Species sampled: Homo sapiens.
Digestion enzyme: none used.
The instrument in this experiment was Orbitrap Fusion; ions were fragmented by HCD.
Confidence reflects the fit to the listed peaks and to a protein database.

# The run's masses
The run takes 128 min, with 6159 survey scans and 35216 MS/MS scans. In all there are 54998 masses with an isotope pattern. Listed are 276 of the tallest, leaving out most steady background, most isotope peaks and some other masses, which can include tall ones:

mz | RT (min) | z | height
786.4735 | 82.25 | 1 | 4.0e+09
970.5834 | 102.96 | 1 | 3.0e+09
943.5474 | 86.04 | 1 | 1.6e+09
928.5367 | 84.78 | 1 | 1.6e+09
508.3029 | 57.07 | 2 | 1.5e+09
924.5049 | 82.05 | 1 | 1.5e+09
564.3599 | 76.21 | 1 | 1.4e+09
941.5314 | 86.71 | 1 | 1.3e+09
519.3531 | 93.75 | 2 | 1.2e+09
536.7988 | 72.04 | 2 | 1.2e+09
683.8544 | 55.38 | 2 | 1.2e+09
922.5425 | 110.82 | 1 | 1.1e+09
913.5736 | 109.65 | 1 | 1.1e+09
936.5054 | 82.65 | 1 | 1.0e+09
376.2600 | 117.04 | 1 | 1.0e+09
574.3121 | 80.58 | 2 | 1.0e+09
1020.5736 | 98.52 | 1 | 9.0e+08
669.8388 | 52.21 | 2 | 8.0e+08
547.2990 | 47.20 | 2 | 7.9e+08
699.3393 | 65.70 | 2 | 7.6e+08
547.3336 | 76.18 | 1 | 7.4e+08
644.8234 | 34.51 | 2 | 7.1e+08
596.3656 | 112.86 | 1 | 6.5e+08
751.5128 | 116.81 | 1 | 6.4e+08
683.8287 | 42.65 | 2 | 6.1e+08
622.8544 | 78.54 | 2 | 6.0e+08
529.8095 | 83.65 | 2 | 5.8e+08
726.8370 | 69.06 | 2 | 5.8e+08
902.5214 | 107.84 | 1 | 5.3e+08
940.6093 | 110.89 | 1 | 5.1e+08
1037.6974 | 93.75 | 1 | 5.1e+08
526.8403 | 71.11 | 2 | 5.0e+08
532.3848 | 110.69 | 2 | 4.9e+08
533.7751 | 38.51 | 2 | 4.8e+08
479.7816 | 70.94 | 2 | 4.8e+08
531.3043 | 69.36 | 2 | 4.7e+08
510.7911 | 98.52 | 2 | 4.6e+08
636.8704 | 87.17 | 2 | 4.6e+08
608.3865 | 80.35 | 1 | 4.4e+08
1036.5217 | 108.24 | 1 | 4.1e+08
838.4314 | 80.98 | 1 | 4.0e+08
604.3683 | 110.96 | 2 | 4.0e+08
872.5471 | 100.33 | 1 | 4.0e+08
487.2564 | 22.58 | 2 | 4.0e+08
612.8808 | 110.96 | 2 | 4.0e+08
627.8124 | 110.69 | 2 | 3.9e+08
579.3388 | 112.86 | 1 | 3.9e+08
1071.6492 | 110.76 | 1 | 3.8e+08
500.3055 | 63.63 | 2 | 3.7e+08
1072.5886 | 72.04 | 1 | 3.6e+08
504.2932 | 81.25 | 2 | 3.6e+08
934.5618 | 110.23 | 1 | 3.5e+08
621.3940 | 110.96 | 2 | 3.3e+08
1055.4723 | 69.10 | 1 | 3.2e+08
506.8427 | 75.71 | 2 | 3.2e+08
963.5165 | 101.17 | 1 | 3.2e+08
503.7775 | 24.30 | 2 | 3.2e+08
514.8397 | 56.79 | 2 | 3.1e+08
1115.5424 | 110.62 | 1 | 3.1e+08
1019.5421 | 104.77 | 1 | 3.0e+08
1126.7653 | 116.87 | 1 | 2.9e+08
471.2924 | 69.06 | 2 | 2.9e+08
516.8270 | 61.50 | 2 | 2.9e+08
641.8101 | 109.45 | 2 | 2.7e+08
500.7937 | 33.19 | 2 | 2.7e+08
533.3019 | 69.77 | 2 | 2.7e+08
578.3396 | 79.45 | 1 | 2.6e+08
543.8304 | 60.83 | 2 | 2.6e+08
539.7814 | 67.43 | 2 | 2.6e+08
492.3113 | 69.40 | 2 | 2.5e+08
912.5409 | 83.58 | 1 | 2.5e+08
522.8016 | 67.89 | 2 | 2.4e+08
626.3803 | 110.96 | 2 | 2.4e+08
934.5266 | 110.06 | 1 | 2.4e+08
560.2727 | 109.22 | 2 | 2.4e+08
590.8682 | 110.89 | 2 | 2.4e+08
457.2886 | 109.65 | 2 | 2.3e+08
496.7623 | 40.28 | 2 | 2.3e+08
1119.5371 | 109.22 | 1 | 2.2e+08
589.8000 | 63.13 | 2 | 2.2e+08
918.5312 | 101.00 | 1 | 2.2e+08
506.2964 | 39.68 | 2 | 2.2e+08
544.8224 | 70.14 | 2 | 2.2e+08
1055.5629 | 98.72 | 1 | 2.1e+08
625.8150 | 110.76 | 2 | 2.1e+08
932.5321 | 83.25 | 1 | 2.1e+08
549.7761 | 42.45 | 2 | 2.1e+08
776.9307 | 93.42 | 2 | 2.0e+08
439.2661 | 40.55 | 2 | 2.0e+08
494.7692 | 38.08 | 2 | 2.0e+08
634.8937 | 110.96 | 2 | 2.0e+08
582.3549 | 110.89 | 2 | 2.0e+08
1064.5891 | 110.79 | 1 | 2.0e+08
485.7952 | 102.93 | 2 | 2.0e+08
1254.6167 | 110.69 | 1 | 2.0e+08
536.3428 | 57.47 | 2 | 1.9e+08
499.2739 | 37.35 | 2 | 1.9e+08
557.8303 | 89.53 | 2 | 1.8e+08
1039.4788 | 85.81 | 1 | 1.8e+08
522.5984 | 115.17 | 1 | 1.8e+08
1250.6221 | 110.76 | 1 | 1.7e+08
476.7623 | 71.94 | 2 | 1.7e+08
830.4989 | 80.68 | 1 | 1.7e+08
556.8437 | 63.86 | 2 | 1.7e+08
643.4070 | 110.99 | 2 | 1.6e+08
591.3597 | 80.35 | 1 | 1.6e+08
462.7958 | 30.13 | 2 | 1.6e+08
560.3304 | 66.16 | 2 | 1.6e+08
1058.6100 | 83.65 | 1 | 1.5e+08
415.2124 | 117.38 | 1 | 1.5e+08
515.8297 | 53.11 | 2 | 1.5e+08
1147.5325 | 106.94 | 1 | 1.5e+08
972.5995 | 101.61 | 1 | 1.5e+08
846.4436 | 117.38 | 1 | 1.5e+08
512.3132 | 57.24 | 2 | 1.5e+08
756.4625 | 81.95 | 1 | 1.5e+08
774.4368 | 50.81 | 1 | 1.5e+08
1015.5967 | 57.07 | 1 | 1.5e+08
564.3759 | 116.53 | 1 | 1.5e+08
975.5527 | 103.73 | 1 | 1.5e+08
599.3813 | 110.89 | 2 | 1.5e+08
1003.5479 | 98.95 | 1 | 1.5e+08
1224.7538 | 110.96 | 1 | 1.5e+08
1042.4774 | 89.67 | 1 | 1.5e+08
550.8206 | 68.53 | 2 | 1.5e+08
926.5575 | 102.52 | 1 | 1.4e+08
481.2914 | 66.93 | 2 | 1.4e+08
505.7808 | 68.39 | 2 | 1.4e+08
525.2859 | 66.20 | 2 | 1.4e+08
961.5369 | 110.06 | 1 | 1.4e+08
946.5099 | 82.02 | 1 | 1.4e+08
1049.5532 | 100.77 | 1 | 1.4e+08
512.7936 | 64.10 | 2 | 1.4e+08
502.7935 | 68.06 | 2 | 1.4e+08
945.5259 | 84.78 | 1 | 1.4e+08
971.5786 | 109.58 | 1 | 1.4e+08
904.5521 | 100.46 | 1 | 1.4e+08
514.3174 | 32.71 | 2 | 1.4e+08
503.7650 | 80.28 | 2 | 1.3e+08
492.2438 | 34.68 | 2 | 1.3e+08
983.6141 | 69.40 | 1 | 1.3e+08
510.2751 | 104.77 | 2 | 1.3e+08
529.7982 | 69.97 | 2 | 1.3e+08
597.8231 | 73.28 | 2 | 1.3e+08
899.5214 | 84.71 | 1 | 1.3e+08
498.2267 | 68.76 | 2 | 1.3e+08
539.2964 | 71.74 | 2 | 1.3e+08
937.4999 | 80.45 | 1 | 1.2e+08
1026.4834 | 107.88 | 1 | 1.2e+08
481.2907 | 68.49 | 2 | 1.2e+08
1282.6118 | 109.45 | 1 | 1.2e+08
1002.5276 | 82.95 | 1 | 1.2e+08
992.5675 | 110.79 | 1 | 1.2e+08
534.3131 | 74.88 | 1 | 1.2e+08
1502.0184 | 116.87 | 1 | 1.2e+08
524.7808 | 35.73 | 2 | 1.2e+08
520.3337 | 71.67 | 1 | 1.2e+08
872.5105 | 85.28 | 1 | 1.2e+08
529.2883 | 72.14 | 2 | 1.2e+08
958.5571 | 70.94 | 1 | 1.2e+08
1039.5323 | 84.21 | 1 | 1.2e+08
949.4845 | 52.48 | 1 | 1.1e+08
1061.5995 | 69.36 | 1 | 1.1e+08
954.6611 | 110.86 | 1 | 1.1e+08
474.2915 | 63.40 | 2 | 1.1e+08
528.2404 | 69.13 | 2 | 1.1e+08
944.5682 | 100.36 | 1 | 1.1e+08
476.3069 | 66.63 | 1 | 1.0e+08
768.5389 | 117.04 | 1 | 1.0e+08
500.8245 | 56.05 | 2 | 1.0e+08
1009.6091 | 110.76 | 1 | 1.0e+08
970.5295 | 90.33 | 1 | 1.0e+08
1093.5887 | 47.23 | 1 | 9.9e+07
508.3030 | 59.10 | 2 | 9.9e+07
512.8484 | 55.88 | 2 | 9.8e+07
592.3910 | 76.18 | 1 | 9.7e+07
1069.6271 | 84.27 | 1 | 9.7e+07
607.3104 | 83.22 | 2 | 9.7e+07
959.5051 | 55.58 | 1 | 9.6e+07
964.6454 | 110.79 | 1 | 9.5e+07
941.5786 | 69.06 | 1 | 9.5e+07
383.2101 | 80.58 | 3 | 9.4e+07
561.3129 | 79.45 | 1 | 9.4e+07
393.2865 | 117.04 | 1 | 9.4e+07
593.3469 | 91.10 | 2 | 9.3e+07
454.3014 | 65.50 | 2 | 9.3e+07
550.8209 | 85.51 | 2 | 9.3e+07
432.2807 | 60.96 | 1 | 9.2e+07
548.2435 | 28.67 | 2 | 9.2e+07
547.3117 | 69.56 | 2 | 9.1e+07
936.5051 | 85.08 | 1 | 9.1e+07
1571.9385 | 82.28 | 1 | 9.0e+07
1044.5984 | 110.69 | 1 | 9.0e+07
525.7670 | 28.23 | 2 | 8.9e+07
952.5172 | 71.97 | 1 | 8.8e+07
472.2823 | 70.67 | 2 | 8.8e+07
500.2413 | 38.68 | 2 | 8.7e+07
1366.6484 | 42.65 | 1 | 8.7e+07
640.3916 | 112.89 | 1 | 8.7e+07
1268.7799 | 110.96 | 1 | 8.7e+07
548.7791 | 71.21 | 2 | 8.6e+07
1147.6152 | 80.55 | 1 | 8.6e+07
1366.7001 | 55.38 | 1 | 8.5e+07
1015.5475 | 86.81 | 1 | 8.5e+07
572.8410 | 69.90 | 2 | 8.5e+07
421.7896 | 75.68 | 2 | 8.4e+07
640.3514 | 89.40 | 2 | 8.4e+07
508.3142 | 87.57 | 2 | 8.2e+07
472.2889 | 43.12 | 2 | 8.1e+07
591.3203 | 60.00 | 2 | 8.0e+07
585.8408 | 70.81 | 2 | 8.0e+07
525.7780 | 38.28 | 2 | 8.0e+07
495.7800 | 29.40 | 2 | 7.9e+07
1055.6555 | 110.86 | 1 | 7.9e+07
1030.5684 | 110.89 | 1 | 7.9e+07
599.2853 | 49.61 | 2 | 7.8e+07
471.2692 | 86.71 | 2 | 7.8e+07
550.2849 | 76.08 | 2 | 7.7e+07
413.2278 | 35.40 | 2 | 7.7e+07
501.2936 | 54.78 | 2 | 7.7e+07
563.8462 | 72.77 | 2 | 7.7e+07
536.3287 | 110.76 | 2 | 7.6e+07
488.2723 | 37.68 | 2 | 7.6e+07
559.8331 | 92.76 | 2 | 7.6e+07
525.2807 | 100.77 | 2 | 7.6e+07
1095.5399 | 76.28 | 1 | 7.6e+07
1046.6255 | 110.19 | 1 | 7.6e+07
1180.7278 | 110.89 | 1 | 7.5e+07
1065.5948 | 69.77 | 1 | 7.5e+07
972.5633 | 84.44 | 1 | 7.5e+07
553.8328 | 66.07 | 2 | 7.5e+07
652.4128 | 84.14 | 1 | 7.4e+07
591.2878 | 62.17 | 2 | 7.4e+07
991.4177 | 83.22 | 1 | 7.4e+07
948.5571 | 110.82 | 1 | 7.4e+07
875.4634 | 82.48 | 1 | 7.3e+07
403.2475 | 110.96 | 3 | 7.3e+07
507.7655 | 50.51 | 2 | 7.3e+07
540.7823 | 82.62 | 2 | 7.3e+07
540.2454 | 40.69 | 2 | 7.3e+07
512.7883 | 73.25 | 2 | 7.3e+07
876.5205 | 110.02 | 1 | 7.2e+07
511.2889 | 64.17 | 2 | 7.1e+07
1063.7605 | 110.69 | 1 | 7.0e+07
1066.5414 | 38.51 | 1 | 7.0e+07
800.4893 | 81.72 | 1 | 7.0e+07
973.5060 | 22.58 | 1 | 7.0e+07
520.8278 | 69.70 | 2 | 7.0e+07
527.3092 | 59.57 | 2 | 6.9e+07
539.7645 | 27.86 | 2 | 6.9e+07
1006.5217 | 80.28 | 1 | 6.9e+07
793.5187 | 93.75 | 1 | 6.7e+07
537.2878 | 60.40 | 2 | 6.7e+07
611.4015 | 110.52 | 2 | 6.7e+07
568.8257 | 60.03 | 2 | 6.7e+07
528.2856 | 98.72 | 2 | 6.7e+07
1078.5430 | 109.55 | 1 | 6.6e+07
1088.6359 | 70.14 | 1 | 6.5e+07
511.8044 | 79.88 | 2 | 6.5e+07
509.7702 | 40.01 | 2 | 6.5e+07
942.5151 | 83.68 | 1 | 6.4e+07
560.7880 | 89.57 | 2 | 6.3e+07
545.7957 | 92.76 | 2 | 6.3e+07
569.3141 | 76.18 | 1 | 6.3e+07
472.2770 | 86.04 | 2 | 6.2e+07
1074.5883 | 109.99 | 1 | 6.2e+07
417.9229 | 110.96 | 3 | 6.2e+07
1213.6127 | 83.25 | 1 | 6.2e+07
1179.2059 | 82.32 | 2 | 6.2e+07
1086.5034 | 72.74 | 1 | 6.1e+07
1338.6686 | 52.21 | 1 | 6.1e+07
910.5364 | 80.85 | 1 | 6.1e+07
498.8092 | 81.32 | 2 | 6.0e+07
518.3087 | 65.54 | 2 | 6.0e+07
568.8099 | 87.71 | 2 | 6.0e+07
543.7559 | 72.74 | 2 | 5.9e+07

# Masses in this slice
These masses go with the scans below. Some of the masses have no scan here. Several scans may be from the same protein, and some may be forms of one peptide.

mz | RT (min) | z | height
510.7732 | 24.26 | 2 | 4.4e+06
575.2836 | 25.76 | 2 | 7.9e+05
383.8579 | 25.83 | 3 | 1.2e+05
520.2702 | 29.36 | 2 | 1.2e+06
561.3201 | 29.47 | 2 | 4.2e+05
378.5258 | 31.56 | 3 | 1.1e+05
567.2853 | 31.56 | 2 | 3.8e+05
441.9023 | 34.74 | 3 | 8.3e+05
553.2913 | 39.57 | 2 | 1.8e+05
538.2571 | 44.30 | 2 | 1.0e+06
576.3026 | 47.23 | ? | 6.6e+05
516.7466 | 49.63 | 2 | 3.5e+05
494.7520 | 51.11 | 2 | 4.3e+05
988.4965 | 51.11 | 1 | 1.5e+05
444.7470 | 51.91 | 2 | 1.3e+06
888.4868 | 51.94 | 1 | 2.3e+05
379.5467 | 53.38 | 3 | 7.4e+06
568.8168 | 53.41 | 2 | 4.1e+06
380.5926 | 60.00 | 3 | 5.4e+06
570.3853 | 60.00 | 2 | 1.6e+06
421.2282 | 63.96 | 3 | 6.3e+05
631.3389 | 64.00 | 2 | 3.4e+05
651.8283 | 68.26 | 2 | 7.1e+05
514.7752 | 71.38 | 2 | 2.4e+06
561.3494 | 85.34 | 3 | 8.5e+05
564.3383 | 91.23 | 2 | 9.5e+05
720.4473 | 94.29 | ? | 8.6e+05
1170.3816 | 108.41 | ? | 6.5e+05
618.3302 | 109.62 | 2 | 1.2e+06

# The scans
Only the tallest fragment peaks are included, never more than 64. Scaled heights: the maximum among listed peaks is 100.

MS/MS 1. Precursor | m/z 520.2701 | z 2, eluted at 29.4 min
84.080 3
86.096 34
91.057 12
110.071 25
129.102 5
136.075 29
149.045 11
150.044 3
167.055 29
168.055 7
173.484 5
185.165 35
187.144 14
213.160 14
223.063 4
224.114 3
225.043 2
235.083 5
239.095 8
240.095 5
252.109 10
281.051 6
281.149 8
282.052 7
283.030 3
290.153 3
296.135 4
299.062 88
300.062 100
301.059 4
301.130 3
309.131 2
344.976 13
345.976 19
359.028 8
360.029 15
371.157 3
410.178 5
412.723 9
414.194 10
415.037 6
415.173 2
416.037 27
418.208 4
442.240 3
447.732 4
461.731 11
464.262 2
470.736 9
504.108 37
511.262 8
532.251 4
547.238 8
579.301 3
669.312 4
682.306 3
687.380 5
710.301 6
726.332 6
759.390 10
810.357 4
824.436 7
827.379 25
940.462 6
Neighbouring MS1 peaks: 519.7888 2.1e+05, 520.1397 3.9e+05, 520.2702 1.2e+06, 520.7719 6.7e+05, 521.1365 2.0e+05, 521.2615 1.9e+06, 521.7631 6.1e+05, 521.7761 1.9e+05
Identified fragments: immonium L/I at 86.096, immonium H at 110.071, immonium Y at 136.075, a2 at 185.165, b2 at 213.160, y2 at 281.149, internal TGH at 296.135, internal GHN at 309.131, internal TGHN at 410.178, y7²⁺ at 414.194, internal NHY at 415.173, y3 at 418.208, b8²⁺ at 461.731, y8²⁺ at 470.736, precursor-H2O²⁺ at 511.262, y4 at 532.251, y5 at 669.312, y6 at 726.332, b7 at 759.390, y7-NH3 at 810.357, y7 at 827.379, y8 at 940.462
Sequences that fit: {"VLTGHNHYV": "99%"}

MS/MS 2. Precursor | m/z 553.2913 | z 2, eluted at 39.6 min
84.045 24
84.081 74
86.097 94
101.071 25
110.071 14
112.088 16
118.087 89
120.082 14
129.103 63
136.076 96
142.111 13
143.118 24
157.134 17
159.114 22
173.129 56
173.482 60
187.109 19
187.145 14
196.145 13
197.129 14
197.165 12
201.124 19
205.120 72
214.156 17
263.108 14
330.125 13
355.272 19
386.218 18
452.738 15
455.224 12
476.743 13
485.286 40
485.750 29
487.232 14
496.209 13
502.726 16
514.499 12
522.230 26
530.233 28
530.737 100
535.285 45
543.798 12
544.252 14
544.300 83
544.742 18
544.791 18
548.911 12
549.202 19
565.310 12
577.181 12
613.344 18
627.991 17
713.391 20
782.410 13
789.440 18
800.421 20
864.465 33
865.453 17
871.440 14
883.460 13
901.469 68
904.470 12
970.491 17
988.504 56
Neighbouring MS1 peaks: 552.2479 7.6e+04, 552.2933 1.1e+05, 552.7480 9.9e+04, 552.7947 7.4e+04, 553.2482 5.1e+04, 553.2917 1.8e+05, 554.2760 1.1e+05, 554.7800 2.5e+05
Identified fragments: immonium E-H2O at 84.045, immonium K-NH3 at 84.081, immonium L/I at 86.097, y1 at 118.087, y2-H2O at 187.109, y2 at 205.120, b3 at 355.272, b9-H2O²⁺ at 485.750, b6 at 713.391, b7-H2O at 782.410, b7 at 800.421, b8-H2O at 883.460, b8 at 901.469, b9-H2O at 970.491, b9 at 988.504
Sequences that fit: {"KLINEDSTSV": "99%"}

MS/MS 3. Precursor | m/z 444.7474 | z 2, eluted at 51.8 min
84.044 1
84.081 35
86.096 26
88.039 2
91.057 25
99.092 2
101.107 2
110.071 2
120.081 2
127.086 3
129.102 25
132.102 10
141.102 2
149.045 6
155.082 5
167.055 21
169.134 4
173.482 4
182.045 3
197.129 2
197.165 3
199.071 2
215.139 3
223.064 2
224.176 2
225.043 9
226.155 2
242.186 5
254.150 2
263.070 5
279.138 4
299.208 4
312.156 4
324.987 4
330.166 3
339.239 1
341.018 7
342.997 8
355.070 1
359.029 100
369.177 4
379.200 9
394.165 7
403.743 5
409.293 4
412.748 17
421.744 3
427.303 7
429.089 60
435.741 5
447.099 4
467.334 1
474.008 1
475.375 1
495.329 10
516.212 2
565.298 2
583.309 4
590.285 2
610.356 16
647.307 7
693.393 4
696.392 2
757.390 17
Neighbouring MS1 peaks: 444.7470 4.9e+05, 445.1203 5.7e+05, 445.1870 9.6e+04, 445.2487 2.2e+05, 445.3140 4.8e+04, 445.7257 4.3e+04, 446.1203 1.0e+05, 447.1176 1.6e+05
Identified fragments: immonium K-NH3 at 84.081, immonium L/I at 86.096, immonium D at 88.039, a1 at 101.107, y1 at 132.102, y2-CH4SO at 215.139, b2-H2O at 224.176, b2 at 242.186, internal GPV at 254.150, y2 at 279.138, b3 at 299.208, internal PVD at 312.156, y3-CH4SO at 330.166, internal GPVD at 369.177, b7²⁺ at 379.200, y3 at 394.165, precursor-CH4SO²⁺ at 412.748, precursor-H2O²⁺ at 435.741, a5 at 467.334, b5 at 495.329, y6-CH4SO at 583.309, y5 at 590.285, b6 at 610.356, y6 at 647.307, b7-CH4SO at 693.393, y7-CH4SO at 696.392, b7 at 757.390
Sequences that fit: {"KLGPVDM[+15.9949]L": "99%"}

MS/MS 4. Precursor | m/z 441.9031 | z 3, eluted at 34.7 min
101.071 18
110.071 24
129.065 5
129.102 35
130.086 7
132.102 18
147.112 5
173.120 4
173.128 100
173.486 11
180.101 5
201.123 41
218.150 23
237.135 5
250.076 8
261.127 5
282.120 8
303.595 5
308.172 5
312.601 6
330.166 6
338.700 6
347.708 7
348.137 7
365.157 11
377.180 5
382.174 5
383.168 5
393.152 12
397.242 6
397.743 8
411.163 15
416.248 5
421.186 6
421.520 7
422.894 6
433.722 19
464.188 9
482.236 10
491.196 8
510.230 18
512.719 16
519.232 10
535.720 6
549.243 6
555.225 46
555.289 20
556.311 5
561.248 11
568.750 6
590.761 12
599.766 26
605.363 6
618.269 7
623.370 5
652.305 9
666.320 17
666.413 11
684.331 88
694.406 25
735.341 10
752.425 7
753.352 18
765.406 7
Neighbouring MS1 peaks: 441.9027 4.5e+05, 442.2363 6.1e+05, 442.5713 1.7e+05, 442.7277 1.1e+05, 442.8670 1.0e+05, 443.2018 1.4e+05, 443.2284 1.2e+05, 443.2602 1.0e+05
Identified fragments: none made
Sequences that fit: not identified

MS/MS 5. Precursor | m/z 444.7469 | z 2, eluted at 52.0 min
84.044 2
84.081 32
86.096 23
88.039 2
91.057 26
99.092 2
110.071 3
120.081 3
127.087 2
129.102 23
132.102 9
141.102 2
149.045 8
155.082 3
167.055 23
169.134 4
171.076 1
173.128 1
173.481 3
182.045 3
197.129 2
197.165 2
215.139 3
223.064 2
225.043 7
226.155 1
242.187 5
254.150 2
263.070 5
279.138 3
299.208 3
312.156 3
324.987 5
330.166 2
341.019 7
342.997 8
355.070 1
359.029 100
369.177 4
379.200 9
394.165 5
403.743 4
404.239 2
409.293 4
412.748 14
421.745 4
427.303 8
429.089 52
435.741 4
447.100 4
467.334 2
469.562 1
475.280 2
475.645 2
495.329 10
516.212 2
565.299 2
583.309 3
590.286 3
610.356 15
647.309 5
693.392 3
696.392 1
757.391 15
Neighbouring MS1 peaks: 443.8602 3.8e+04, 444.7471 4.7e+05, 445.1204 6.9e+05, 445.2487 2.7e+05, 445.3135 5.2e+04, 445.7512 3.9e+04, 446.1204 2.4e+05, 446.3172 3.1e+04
The same precursor as scan 3 and at about the same time. Recurring here: that scan's b6, b7, b7²⁺, y1, y2, y3, y5 and y6.
Identified fragments: immonium K-NH3 at 84.081, immonium L/I at 86.096, immonium D at 88.039, y1 at 132.102, y2-CH4SO at 215.139, b2 at 242.187, internal GPV at 254.150, y2 at 279.138, b3 at 299.208, internal PVD at 312.156, y3-CH4SO at 330.166, internal GPVD at 369.177, b7²⁺ at 379.200, y3 at 394.165, precursor-CH4SO²⁺ at 412.748, precursor-H2O²⁺ at 435.741, a5 at 467.334, b5 at 495.329, y6-CH4SO at 583.309, y5 at 590.286, b6 at 610.356, y6 at 647.309, b7-CH4SO at 693.392, y7-CH4SO at 696.392, b7 at 757.391
Sequences that fit: {"KLGPVDM[+15.9949]L": "99%"}

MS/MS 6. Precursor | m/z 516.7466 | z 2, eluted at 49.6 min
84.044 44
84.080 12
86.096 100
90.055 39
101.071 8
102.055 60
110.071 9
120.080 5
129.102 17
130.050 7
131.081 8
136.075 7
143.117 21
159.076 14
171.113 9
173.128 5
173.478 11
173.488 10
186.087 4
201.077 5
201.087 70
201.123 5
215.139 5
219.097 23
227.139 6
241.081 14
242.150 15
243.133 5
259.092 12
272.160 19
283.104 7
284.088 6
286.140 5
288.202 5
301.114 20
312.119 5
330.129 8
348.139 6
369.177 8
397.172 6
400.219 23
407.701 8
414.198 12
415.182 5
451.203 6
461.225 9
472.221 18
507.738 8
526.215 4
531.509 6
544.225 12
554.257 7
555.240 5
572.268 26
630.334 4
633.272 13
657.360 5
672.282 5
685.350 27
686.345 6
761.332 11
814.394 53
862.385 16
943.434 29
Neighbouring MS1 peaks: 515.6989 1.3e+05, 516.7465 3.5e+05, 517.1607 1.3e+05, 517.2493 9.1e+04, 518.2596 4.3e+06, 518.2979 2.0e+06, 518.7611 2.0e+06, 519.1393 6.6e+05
Identified fragments: immonium E-H2O at 84.044, immonium L/I at 86.096, y1 at 90.055, immonium Q at 101.071, immonium E at 102.055, a2 at 131.081, b2 at 159.076, internal QG at 186.087, y2-H2O at 201.087, internal IE-CO at 215.139, y2 at 219.097, internal EE-H2O at 241.081, internal IQ at 242.150, internal IE at 243.133, internal EE at 259.092, b3 at 272.160, internal GDI at 286.140, internal QGD at 301.114, y3-H2O at 330.129, y3 at 348.139, b4 at 400.219, internal IQGD at 414.198, internal GDIE at 415.182, y4 at 461.225, precursor-H2O²⁺ at 507.738, b6-H2O at 554.257, b6-NH3 at 555.240, b6 at 572.268, y6 at 633.272, a7 at 657.360, b7 at 685.350, y7 at 761.332, b8 at 814.394, b9 at 943.434
Sequences that fit: {"SAIQGDIEEA": "99%"}

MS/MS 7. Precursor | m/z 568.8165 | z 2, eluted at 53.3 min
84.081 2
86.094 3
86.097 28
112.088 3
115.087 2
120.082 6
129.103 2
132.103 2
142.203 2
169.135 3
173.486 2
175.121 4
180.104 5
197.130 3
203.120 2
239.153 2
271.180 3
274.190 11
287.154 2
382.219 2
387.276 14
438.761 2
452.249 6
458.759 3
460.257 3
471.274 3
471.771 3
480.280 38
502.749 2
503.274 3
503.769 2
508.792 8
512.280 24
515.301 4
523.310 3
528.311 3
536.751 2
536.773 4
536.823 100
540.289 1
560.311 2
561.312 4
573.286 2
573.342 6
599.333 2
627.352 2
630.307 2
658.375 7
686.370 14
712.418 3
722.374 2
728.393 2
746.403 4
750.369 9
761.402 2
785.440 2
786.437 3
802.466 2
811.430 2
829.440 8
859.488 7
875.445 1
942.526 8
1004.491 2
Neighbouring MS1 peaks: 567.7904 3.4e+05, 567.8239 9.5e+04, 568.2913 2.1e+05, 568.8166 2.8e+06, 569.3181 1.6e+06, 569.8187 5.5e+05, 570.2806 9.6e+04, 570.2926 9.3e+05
Identified fragments: immonium L/I at 86.097, immonium R-NH3 at 112.088, immonium F at 120.082, y1 at 132.103, b2-CH4SO at 197.130, y2-NH3 at 271.180, y3 at 387.276, y7²⁺ at 438.761, y8-CH4SO²⁺ at 480.280, b8²⁺ at 503.274, y8-NH3²⁺ at 503.769, y8²⁺ at 512.280, precursor-CH4SO²⁺ at 536.823, precursor-NH3²⁺ at 560.311, y5 at 573.342, b6-CH4SO at 686.370, y6-NH3 at 712.418, a6 at 722.374, b6 at 750.369, b7-CH4SO at 785.440, y7-NH3 at 859.488
Sequences that fit: {"IM[+15.9949]FRGEVRL": "99%"}

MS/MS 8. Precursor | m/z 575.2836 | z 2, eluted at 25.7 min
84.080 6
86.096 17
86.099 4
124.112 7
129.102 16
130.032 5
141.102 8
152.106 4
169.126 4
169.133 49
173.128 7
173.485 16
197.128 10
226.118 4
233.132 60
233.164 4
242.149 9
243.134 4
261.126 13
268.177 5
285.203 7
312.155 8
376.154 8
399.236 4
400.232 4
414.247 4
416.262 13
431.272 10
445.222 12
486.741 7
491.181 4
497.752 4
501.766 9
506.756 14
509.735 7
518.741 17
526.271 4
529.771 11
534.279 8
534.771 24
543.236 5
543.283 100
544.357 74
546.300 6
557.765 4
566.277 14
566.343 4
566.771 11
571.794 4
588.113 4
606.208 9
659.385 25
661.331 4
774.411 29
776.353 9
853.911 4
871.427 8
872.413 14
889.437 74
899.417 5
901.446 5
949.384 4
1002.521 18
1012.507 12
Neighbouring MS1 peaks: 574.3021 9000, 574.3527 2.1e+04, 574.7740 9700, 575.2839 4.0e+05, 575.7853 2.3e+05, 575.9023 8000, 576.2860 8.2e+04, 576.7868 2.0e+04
Identified fragments: immonium K-NH3 at 84.080, immonium L/I at 86.096, b2-CH4SO at 197.128, a2 at 233.132, y2-H2O at 242.149, y2-NH3 at 243.134, b2 at 261.126, internal KR at 285.203, b3-CH4SO at 312.155, b3 at 376.154, y3-NH3 at 399.236, internal DKR at 400.232, y3 at 416.262, y7²⁺ at 445.222, b4 at 491.181, y8²⁺ at 501.766, b8²⁺ at 509.735, precursor-CH4SO²⁺ at 543.283, y4 at 544.357, precursor-H2O²⁺ at 566.277, precursor-NH3²⁺ at 566.771, b5 at 606.208, y5 at 659.385, y6 at 774.411, y7-H2O at 871.427, y7-NH3 at 872.413, y7 at 889.437, y8 at 1002.521
Sequences that fit: {"M[+15.9949]LDDDKRQL": "99%"}

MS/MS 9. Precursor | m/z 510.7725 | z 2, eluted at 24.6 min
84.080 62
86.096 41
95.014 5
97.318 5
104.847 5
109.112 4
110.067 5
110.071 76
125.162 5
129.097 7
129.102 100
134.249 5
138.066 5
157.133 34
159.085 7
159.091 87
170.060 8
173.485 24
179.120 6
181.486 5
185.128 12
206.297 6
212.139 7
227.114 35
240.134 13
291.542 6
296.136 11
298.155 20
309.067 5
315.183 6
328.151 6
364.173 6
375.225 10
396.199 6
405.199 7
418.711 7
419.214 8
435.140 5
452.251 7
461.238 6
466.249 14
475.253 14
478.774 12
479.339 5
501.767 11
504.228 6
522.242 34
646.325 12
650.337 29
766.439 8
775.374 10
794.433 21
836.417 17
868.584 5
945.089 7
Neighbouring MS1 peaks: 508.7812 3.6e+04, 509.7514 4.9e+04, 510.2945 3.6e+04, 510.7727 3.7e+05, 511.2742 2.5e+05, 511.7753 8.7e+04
Identified fragments: immonium K-NH3 at 84.080, immonium L/I at 86.096, immonium H at 110.071, a2 at 157.133, immonium W at 159.091, b2 at 185.128, y2 at 227.114, internal GTH at 296.136, internal WK at 315.183, y3 at 364.173, y7²⁺ at 418.711, b8²⁺ at 466.249, y8²⁺ at 475.253, precursor-H2O²⁺ at 501.767, y5-H2O at 504.228, y5 at 522.242, y6 at 650.337, a7 at 766.439, b7 at 794.433, y7 at 836.417
Sequences that fit: {"ALWKGTHHA": "99%"}

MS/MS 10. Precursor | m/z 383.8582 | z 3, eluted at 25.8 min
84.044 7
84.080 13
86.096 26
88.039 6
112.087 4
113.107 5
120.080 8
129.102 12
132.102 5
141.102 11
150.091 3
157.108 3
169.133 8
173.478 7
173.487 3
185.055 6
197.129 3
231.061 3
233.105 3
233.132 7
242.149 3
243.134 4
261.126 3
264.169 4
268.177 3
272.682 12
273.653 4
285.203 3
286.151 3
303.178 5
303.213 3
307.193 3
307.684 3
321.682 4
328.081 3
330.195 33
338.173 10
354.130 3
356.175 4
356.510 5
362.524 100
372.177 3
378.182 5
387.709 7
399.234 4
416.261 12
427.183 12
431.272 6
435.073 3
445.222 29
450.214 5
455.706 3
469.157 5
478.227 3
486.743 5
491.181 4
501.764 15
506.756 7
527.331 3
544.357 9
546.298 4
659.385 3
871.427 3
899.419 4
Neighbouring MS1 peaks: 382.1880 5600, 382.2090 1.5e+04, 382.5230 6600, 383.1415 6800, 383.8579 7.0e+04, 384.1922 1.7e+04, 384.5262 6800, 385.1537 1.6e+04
Same neutral mass as scan 8, at another charge and at about the same time. The peaks in common include scan 8's b2, b4, y3, y4, y5, y7²⁺ and y8²⁺.
Identified fragments: immonium Q-NH3 at 84.044, immonium K-NH3 at 84.080, immonium L/I at 86.096, immonium D at 88.039, immonium R-NH3 at 112.087, y1 at 132.102, b2-CH4SO at 197.129, a2 at 233.132, y2-H2O at 242.149, y2-NH3 at 243.134, b2 at 261.126, y4-NH3²⁺ at 264.169, y4²⁺ at 272.682, y5-NH3²⁺ at 321.682, y5²⁺ at 330.195, precursor-CH4SO³⁺ at 362.524, precursor-NH3³⁺ at 378.182, y6²⁺ at 387.709, y3-NH3 at 399.234, y3 at 416.261, b4-CH4SO at 427.183, y7²⁺ at 445.222, b4 at 491.181, y8²⁺ at 501.764, y4-NH3 at 527.331, y4 at 544.357, y5 at 659.385, y7-H2O at 871.427
Sequences that fit: {"M[+15.9949]LDDDKRQL": "99%"}

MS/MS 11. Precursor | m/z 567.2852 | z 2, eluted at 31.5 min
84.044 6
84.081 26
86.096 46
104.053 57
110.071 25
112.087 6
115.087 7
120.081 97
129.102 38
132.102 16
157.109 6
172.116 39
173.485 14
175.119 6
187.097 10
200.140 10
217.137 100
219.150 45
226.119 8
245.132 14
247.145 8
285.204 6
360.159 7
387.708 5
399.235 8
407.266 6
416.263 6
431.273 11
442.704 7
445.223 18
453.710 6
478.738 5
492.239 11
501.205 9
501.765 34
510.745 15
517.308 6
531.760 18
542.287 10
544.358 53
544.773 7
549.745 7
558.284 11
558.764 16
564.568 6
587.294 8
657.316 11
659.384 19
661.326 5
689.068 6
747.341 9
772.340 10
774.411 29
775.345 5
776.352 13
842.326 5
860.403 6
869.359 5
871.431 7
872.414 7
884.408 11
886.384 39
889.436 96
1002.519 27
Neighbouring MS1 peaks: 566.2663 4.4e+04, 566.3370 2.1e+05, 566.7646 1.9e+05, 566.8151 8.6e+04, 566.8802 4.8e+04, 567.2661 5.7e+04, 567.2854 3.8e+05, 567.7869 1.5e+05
Against scan 8, the neutral mass is about 16.00 Da lighter. The peaks in common include scan 8's y3, y4, y5, y6, y7, y7²⁺, y8 and y8²⁺. Shifted by that mass: that scan's b2 to 245.132, b3 to 360.159.
Identified fragments: immonium Q-NH3 at 84.044, immonium K-NH3 at 84.081, immonium L/I at 86.096, immonium M at 104.053, immonium R-NH3 at 112.087, y1 at 132.102, a2 at 217.137, b2 at 245.132, internal KR at 285.204, b3 at 360.159, y6²⁺ at 387.708, y3-NH3 at 399.235, y3 at 416.263, y7²⁺ at 445.223, y8²⁺ at 501.765, y4 at 544.358, precursor-H2O²⁺ at 558.284, y5 at 659.384, y6 at 774.411, y7-H2O at 871.431, y7-NH3 at 872.414, y7 at 889.436, y8 at 1002.519
Sequences that fit: {"MLDDDKRQL": "99%"}

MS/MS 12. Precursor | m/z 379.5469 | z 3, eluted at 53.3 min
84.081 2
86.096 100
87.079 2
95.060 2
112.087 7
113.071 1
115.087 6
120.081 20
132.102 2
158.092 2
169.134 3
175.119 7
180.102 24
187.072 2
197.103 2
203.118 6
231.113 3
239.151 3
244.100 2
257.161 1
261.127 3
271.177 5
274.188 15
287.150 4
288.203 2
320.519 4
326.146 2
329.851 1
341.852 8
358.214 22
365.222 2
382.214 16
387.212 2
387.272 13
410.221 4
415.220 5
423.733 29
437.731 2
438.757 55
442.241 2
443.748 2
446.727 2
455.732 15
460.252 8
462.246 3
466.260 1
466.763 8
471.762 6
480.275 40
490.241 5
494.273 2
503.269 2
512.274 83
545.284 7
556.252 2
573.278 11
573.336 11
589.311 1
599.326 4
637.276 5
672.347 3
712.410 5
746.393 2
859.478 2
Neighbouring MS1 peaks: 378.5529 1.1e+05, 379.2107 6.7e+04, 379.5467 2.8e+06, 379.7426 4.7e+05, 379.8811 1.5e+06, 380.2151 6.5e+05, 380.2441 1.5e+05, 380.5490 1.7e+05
The same neutral mass as scan 7, at another charge and at about the same time. Recurring here: scan 7's b8²⁺, y1, y3, y5, y7²⁺ and y8²⁺.
Identified fragments: immonium L/I at 86.096, immonium R-NH3 at 112.087, immonium F at 120.081, y1 at 132.102, internal GE at 187.072, b2 at 261.127, y2-NH3 at 271.177, y2 at 288.203, y8³⁺ at 341.852, precursor-CH4SO³⁺ at 358.214, y6²⁺ at 365.222, y3 at 387.272, y7²⁺ at 438.757, internal RGEV at 442.241, y8-CH4SO²⁺ at 480.275, internal FRGE at 490.241, b8²⁺ at 503.269, y8²⁺ at 512.274, y5 at 573.336, y6-NH3 at 712.410, y7-NH3 at 859.478
Sequences that fit: {"IM[+15.9949]FRGEVRL": "99%"}

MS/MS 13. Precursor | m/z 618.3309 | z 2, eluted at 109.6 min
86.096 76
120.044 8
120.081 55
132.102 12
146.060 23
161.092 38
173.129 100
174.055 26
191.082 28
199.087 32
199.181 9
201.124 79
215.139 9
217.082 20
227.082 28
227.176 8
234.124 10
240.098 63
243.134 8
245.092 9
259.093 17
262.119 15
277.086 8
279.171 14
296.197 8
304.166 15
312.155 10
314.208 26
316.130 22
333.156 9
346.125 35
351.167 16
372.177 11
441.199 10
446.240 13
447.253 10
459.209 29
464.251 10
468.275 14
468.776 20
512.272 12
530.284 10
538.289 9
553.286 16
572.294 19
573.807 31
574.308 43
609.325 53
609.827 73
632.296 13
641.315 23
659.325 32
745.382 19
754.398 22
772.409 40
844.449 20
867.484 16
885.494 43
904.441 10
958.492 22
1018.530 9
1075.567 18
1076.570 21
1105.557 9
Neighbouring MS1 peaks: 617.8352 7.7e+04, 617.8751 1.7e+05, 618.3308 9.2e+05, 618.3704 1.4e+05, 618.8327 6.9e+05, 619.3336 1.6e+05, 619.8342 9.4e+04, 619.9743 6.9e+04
Identified fragments: immonium L/I at 86.096, immonium F at 120.081, a2 at 199.181, b2 at 227.176, b3-H2O at 296.197, b3 at 314.208, internal SEE at 346.125, internal EEL at 372.177, y4-H2O at 446.240, internal SEEL at 459.209, y4 at 464.251, b5-H2O at 512.272, b5 at 530.284, precursor-H2O²⁺ at 609.325, precursor-H2O²⁺ iso1 at 609.827, b6-H2O at 641.315, b6 at 659.325, b7-H2O at 754.398, b7 at 772.409, y8-H2O at 904.441
Sequences that fit: {"LLSSEELAQVF": "90%"}
Another precursor seems to contribute: LLM[+15.9949]EELVNFI (2+), giving y1 at 132.102, y2 at 279.171, b5 at 632.296, b6 at 745.382, b7 at 844.449, b8 at 958.492, b9 at 1105.557

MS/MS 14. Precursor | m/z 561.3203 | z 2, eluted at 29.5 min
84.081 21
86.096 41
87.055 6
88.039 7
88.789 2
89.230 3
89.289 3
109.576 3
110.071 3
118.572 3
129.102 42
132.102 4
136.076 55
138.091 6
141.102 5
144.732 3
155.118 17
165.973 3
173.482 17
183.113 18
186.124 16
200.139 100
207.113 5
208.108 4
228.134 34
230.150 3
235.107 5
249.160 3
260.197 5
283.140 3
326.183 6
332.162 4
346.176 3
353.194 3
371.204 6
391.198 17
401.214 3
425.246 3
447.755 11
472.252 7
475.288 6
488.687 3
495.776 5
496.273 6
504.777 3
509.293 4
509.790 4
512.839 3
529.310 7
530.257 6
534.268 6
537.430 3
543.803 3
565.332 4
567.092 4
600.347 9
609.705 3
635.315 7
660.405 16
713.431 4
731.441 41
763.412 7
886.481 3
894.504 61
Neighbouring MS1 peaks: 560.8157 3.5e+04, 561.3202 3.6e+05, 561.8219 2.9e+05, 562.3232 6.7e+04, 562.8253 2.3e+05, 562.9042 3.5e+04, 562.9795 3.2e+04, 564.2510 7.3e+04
Identified fragments: immonium K-NH3 at 84.081, immonium L/I at 86.096, a1 at 87.055, y1 at 132.102, immonium Y at 136.076, internal GK at 186.124, a2 at 200.139, internal YA-CO at 207.113, b2 at 228.134, internal TK at 230.150, internal YA at 235.107, y2 at 260.197, internal AGKN at 371.204, b3 at 391.198, internal GKNT at 401.214, y8²⁺ at 447.755, y4 at 475.288, b9²⁺ at 495.776, b9²⁺ iso1 at 496.273, y6 at 660.405, y7-H2O at 713.431, y7 at 731.441, y8 at 894.504
Sequences that fit: {"NLYAGKNTKI": "99%"}

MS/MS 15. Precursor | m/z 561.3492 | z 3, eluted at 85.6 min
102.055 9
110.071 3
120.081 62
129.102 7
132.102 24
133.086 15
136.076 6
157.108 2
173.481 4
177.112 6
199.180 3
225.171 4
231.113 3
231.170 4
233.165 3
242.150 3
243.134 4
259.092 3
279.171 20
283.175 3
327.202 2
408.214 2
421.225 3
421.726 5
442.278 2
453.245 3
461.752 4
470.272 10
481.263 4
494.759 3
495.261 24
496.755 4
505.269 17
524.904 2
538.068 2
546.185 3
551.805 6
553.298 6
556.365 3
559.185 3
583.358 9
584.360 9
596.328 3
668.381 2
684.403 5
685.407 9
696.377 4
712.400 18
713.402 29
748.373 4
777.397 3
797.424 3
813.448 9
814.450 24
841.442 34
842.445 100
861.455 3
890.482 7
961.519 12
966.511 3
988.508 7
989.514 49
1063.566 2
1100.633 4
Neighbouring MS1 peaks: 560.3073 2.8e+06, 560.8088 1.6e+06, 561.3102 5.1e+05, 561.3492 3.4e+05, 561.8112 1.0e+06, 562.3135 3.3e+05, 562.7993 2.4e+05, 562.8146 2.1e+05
Identified fragments: none made
Sequences that fit: unknown
Several fragments fit a peptide of similar m/z: RLAELEEFI (2+), giving y1 at 132.102, y2 at 279.171, y3 at 408.214, b4 at 470.272, b5 at 583.358, b6 at 712.400, b7 at 841.442, b8 at 988.508

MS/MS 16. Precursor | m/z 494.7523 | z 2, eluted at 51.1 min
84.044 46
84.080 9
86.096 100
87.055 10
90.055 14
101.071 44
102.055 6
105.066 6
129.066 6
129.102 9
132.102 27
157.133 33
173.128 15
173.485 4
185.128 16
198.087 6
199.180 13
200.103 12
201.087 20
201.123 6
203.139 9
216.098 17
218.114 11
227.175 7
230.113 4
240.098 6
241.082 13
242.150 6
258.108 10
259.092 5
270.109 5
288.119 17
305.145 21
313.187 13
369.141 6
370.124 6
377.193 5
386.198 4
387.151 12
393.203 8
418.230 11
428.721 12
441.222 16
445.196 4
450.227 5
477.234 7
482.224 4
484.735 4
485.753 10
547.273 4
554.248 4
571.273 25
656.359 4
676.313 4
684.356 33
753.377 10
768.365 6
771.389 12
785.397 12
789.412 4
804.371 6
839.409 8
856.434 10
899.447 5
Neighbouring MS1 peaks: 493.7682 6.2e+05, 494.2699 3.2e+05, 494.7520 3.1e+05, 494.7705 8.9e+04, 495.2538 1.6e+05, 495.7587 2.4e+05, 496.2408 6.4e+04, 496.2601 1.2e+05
Identified fragments: immonium E-H2O at 84.044, immonium L/I at 86.096, y1 at 90.055, immonium Q at 101.071, immonium E at 102.055, a2 at 157.133, internal LS-CO at 173.128, b2 at 185.128, internal SQ-H2O at 198.087, y2-H2O at 200.103, y2-NH3 at 201.087, internal LS at 201.123, internal SQ at 216.098, y2 at 218.114, internal QE-CO at 230.113, internal QE-H2O at 240.098, internal EE-H2O at 241.082, internal LQ at 242.150, internal QE at 258.108, internal EE at 259.092, y3-NH3 at 288.119, y3 at 305.145, b3 at 313.187, internal QEE-H2O at 369.141, internal QEE at 387.151, y4 at 418.230, y5 at 547.273, b5-NH3 at 554.248, b5 at 571.273, a6 at 656.359, y6 at 676.313, b6 at 684.356, b7-H2O at 753.377, b7 at 771.389, y7 at 804.371, b8 at 899.447
Sequences that fit: {"ALQEELSQA": "99%"}

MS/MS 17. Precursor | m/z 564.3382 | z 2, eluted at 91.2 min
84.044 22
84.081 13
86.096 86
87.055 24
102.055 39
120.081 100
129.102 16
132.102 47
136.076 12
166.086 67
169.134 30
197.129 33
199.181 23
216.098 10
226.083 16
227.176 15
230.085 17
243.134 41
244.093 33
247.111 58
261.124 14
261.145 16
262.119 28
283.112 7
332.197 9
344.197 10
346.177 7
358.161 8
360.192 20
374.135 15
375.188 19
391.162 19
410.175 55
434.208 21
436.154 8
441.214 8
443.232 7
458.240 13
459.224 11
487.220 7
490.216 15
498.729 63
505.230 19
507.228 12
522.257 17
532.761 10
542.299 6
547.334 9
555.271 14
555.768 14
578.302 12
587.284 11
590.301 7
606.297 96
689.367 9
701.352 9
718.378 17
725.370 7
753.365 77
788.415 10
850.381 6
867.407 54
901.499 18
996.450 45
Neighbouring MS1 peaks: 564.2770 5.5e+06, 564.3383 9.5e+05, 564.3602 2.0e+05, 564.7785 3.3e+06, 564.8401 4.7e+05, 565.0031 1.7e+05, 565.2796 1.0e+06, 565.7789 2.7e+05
Identified fragments: immonium K-NH3 at 84.081, immonium L/I at 86.096, immonium N at 87.055, y1 at 132.102, a2 at 199.181, b2 at 227.176, y7 at 788.415, y8 at 901.499
Sequences that fit: {"LLIDDIKNAL": "90%"}
Another precursor seems to contribute: VM[+15.9949]YPVFNEL (2+), giving b2 at 247.111, y2 at 261.145, y3 at 375.188, b3 at 410.175, b4 at 507.228, y4 at 522.257, b5 at 606.297, y6 at 718.378, b6 at 753.365, b7 at 867.407, b8 at 996.450

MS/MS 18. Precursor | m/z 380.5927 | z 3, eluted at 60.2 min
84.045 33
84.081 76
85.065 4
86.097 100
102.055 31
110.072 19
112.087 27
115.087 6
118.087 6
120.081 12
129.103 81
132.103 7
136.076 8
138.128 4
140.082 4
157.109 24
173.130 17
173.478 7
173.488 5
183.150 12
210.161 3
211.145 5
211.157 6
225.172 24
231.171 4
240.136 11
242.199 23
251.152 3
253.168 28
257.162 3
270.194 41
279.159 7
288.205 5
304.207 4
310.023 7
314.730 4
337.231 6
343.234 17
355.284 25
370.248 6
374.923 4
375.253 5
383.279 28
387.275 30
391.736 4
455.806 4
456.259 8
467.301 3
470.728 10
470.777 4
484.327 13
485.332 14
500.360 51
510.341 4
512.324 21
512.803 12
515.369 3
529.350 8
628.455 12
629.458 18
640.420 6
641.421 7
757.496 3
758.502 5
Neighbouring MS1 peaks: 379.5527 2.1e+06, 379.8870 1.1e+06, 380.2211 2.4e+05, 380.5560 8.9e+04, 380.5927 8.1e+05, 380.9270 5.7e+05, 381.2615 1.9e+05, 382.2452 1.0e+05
Identified fragments: immonium E-H2O at 84.045, immonium K-NH3 at 84.081, immonium L/I at 86.097, immonium E at 102.055, immonium R-NH3 at 112.087, y1 at 132.103, y2 at 231.171, a2 at 242.199, b2-NH3 at 253.168, b2 at 270.194, y5²⁺ at 314.730, a3 at 355.284, y3-NH3 at 370.248, precursor-NH3³⁺ at 374.923, precursor-NH3³⁺ iso1 at 375.253, b3 at 383.279, y3 at 387.275, a4 at 484.327, y4 at 500.360, b4 at 512.324, y5 at 628.455, b5 at 640.420, y6 at 757.496
Sequences that fit: {"RLLEKIRVL": "99%"}

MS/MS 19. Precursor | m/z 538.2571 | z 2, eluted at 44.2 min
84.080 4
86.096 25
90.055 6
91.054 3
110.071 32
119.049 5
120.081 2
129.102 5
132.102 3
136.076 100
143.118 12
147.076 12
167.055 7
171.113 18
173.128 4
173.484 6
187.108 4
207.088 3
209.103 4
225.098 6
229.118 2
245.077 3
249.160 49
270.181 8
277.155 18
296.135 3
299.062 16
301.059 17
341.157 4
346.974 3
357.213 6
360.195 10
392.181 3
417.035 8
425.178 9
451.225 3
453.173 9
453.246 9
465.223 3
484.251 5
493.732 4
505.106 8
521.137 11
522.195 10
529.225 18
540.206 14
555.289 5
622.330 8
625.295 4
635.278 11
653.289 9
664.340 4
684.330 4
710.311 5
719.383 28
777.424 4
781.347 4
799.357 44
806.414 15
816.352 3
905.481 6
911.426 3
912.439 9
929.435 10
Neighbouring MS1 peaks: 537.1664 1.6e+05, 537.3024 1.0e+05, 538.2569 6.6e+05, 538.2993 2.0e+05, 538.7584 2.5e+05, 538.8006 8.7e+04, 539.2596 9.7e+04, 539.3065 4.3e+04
Identified fragments: immonium L/I at 86.096, y1 at 90.055, immonium H at 110.071, immonium Y at 136.076, y2 at 147.076, internal HS-H2O at 207.088, internal AH at 209.103, internal HS at 225.098, internal LD at 229.118, internal DE at 245.077, a2 at 249.160, b2 at 277.155, internal AHS at 296.135, b3 at 392.181, internal EAHS at 425.178, internal DEAH at 453.173, b8²⁺ at 465.223, y5 at 484.251, b9²⁺ at 493.732, y6 at 555.289, y7 at 684.330, y8-H2O at 781.347, y8 at 799.357, b7 at 816.352, b8-H2O at 911.426, y9 at 912.439, b8 at 929.435
Sequences that fit: {"YLDEAHSIGA": "60%", "YIDEAHSIGA": "40%"}
The I/L forms fit the peaks equally well.
Another precursor seems to contribute: AVVSPPALHNA (2+), giving b2 at 171.113, b3 at 270.181, y3 at 341.157, b4 at 357.213, y6 at 622.330, y7 at 719.383, y8 at 806.414, y9 at 905.481

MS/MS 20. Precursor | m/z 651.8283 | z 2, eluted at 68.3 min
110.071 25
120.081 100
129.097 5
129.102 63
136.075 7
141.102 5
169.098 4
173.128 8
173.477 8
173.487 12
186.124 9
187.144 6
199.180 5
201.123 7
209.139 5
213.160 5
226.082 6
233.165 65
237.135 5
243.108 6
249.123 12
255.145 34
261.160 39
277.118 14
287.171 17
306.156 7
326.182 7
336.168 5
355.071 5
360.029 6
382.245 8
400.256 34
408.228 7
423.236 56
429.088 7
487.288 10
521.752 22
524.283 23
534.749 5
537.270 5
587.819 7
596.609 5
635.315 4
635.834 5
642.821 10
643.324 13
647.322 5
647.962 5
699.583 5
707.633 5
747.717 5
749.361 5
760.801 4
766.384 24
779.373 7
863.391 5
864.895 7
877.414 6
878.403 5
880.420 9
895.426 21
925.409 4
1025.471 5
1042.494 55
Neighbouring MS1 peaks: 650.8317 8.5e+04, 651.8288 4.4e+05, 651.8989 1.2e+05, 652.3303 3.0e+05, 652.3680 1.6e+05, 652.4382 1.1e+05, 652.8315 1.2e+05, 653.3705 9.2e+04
Identified fragments: immonium H at 110.071, immonium F at 120.081, internal PA-CO at 141.102, internal PA at 169.098, a2 at 233.165, y2-H2O at 237.135, internal NQ at 243.108, internal FE-CO at 249.123, y2 at 255.145, b2 at 261.160, internal FE at 277.118, internal PAH at 306.156, y3 at 326.182, b3 at 408.228, y4 at 423.236, y9²⁺ at 521.752, y5 at 524.283, b4 at 537.270, y6-NH3 at 635.315, precursor-H2O²⁺ at 642.821, precursor-H2O²⁺ iso1 at 643.324, y7-NH3 at 749.361, y7 at 766.384, b6 at 779.373, b7-NH3 at 863.391, y8-H2O at 877.414, y8-NH3 at 878.403, b7 at 880.420, y8 at 895.426, y9-NH3 at 1025.471, y9 at 1042.494
Sequences that fit: {"FLFENQTPAHV": "99%"}

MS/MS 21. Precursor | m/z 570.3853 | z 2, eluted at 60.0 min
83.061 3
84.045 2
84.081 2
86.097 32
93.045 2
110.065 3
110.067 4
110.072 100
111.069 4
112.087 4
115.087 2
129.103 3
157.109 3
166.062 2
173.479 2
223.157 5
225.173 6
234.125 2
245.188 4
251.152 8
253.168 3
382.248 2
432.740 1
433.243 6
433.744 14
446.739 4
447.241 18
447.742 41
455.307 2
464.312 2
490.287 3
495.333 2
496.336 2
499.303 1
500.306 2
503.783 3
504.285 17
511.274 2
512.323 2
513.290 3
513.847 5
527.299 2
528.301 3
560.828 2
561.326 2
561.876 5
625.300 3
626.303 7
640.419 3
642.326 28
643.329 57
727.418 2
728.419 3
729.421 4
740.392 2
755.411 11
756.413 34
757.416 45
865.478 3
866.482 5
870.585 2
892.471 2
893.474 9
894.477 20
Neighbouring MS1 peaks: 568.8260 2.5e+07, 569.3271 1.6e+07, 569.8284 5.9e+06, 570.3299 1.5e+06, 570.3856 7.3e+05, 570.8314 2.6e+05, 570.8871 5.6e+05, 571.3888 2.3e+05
Identified fragments: immonium E-H2O at 84.045, immonium K-NH3 at 84.081, immonium L/I at 86.097, immonium R-NH3 at 112.087, b2-NH3 at 253.168, b7²⁺ at 455.307, b4 at 512.323, precursor-NH3²⁺ at 561.876, b5 at 640.419, y7 at 870.585
Sequences that fit: {"RLLEKIRVL": "90%"}

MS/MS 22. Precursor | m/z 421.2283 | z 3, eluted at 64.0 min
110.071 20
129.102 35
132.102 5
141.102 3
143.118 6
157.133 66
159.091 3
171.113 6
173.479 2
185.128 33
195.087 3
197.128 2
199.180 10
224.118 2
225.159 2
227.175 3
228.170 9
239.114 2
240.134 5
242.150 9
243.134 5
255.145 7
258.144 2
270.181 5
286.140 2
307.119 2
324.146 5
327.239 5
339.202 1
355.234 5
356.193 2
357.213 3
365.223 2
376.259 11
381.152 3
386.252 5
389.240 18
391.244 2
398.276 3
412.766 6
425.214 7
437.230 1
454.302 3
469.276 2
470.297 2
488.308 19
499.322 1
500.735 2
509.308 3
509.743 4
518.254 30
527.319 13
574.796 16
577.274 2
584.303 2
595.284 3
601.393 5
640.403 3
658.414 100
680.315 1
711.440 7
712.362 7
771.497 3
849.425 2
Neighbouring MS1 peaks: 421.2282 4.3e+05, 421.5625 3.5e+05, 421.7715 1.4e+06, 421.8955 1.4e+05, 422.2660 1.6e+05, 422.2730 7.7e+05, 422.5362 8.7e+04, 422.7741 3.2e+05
Identified fragments: immonium H at 110.071, immonium W at 159.091, a2 at 199.180, b2 at 227.175, y2 at 255.145, y3 at 356.193, y8²⁺ at 425.214, y4 at 469.276, y9²⁺ at 518.254, y10²⁺ at 574.796, y5 at 584.303, y7 at 712.362, y8 at 849.425
Sequences that fit: {"LLWHGADITHV": "99%"}

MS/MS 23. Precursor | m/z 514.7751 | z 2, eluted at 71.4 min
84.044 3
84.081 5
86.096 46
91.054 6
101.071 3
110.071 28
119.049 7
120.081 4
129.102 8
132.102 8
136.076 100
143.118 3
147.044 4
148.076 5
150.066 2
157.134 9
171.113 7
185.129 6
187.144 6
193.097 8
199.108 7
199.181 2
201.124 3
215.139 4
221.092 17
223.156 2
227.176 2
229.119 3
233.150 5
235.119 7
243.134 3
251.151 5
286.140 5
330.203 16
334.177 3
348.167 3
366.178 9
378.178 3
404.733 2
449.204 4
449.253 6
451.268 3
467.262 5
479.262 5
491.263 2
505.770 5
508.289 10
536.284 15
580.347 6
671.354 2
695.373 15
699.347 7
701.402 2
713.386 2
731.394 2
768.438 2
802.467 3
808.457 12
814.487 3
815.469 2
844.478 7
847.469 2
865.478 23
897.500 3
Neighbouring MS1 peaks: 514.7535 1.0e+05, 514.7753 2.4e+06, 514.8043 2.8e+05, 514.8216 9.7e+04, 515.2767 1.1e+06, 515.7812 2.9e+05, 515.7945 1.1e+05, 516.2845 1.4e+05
Identified fragments: immonium L/I at 86.096, immonium H at 110.071, y1 at 132.102, immonium Y at 136.076, internal GL-CO at 143.118, internal GL at 171.113, a2 at 193.097, internal PT at 199.108, internal LD-CO at 201.124, y2-H2O at 215.139, b2 at 221.092, internal LH-CO at 223.156, internal LD at 229.119, y2 at 233.150, internal HP at 235.119, internal LH at 251.151, internal GLD at 286.140, y3 at 330.203, b3 at 334.177, internal DLH at 366.178, y7²⁺ at 404.733, b4 at 449.204, y4-H2O at 449.253, y4 at 467.262, internal LDLH at 479.262, precursor-H2O²⁺ at 505.770, y5 at 580.347, a6 at 671.354, y6 at 695.373, b6 at 699.347, y7 at 808.457, y8-H2O at 847.469, y8 at 865.478
Sequences that fit: {"YGLDLHPTI": "99%"}

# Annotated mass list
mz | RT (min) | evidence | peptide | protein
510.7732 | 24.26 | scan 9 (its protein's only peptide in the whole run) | ALWKGTHHA | USP19 (rests on one peptide)
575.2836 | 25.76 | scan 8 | M[+15.9949]LDDDKRQL | CLSPN
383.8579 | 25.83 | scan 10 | M[+15.9949]LDDDKRQL | CLSPN
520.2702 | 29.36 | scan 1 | VLTGHNHYV | COPA
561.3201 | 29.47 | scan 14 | NLYAGKNTKI | CLSPN
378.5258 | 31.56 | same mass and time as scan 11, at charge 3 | MLDDDKRQL | CLSPN
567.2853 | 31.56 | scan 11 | MLDDDKRQL | CLSPN
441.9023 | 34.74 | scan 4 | unknown | -
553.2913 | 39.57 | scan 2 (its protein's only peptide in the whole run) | KLINEDSTSV | ZNF292 (rests on one peptide)
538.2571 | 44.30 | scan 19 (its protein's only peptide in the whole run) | YLDEAHSIGA (I or L uncertain) | SPTLC2 (or a close relative) (rests on one peptide)
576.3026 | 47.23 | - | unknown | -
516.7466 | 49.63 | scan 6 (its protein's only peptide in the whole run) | SAIQGDIEEA | RFK (rests on one peptide)
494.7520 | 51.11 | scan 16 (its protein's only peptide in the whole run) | ALQEELSQA | FYCO1 (rests on one peptide)
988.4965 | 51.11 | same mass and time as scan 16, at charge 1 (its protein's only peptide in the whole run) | ALQEELSQA | FYCO1 (rests on one peptide)
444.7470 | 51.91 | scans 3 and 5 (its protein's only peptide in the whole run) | KLGPVDM[+15.9949]L | KDSR (rests on one peptide)
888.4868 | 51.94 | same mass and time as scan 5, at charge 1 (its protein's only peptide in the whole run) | KLGPVDM[+15.9949]L | KDSR (rests on one peptide)
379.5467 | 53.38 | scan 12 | IM[+15.9949]FRGEVRL | G3BP2 (or a close relative)
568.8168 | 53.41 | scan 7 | IM[+15.9949]FRGEVRL | G3BP2 (or a close relative)
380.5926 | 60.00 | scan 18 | RLLEKIRVL | CEP55
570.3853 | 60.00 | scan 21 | RLLEKIRVL | CEP55
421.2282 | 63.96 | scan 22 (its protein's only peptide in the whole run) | LLWHGADITHV | ANKRD42 (rests on one peptide)
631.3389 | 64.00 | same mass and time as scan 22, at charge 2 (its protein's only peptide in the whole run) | LLWHGADITHV | ANKRD42 (rests on one peptide)
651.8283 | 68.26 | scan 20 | FLFENQTPAHV | U2SURP
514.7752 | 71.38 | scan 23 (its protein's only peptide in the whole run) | YGLDLHPTI | PLRG1 (rests on one peptide)
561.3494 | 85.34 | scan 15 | unknown | -
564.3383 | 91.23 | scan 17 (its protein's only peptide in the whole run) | LLIDDIKNAL | PHKB (rests on one peptide)
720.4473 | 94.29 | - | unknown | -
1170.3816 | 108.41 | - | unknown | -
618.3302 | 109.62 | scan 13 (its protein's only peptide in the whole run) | LLSSEELAQVF | ERMARD (rests on one peptide)

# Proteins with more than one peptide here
- Scans 8, 10, 11 and 14: 2 peptides of Claspin (CLSPN, Q9HAW4). These scans cover residues 91-100 and 1106-1114 of its 1339 residues.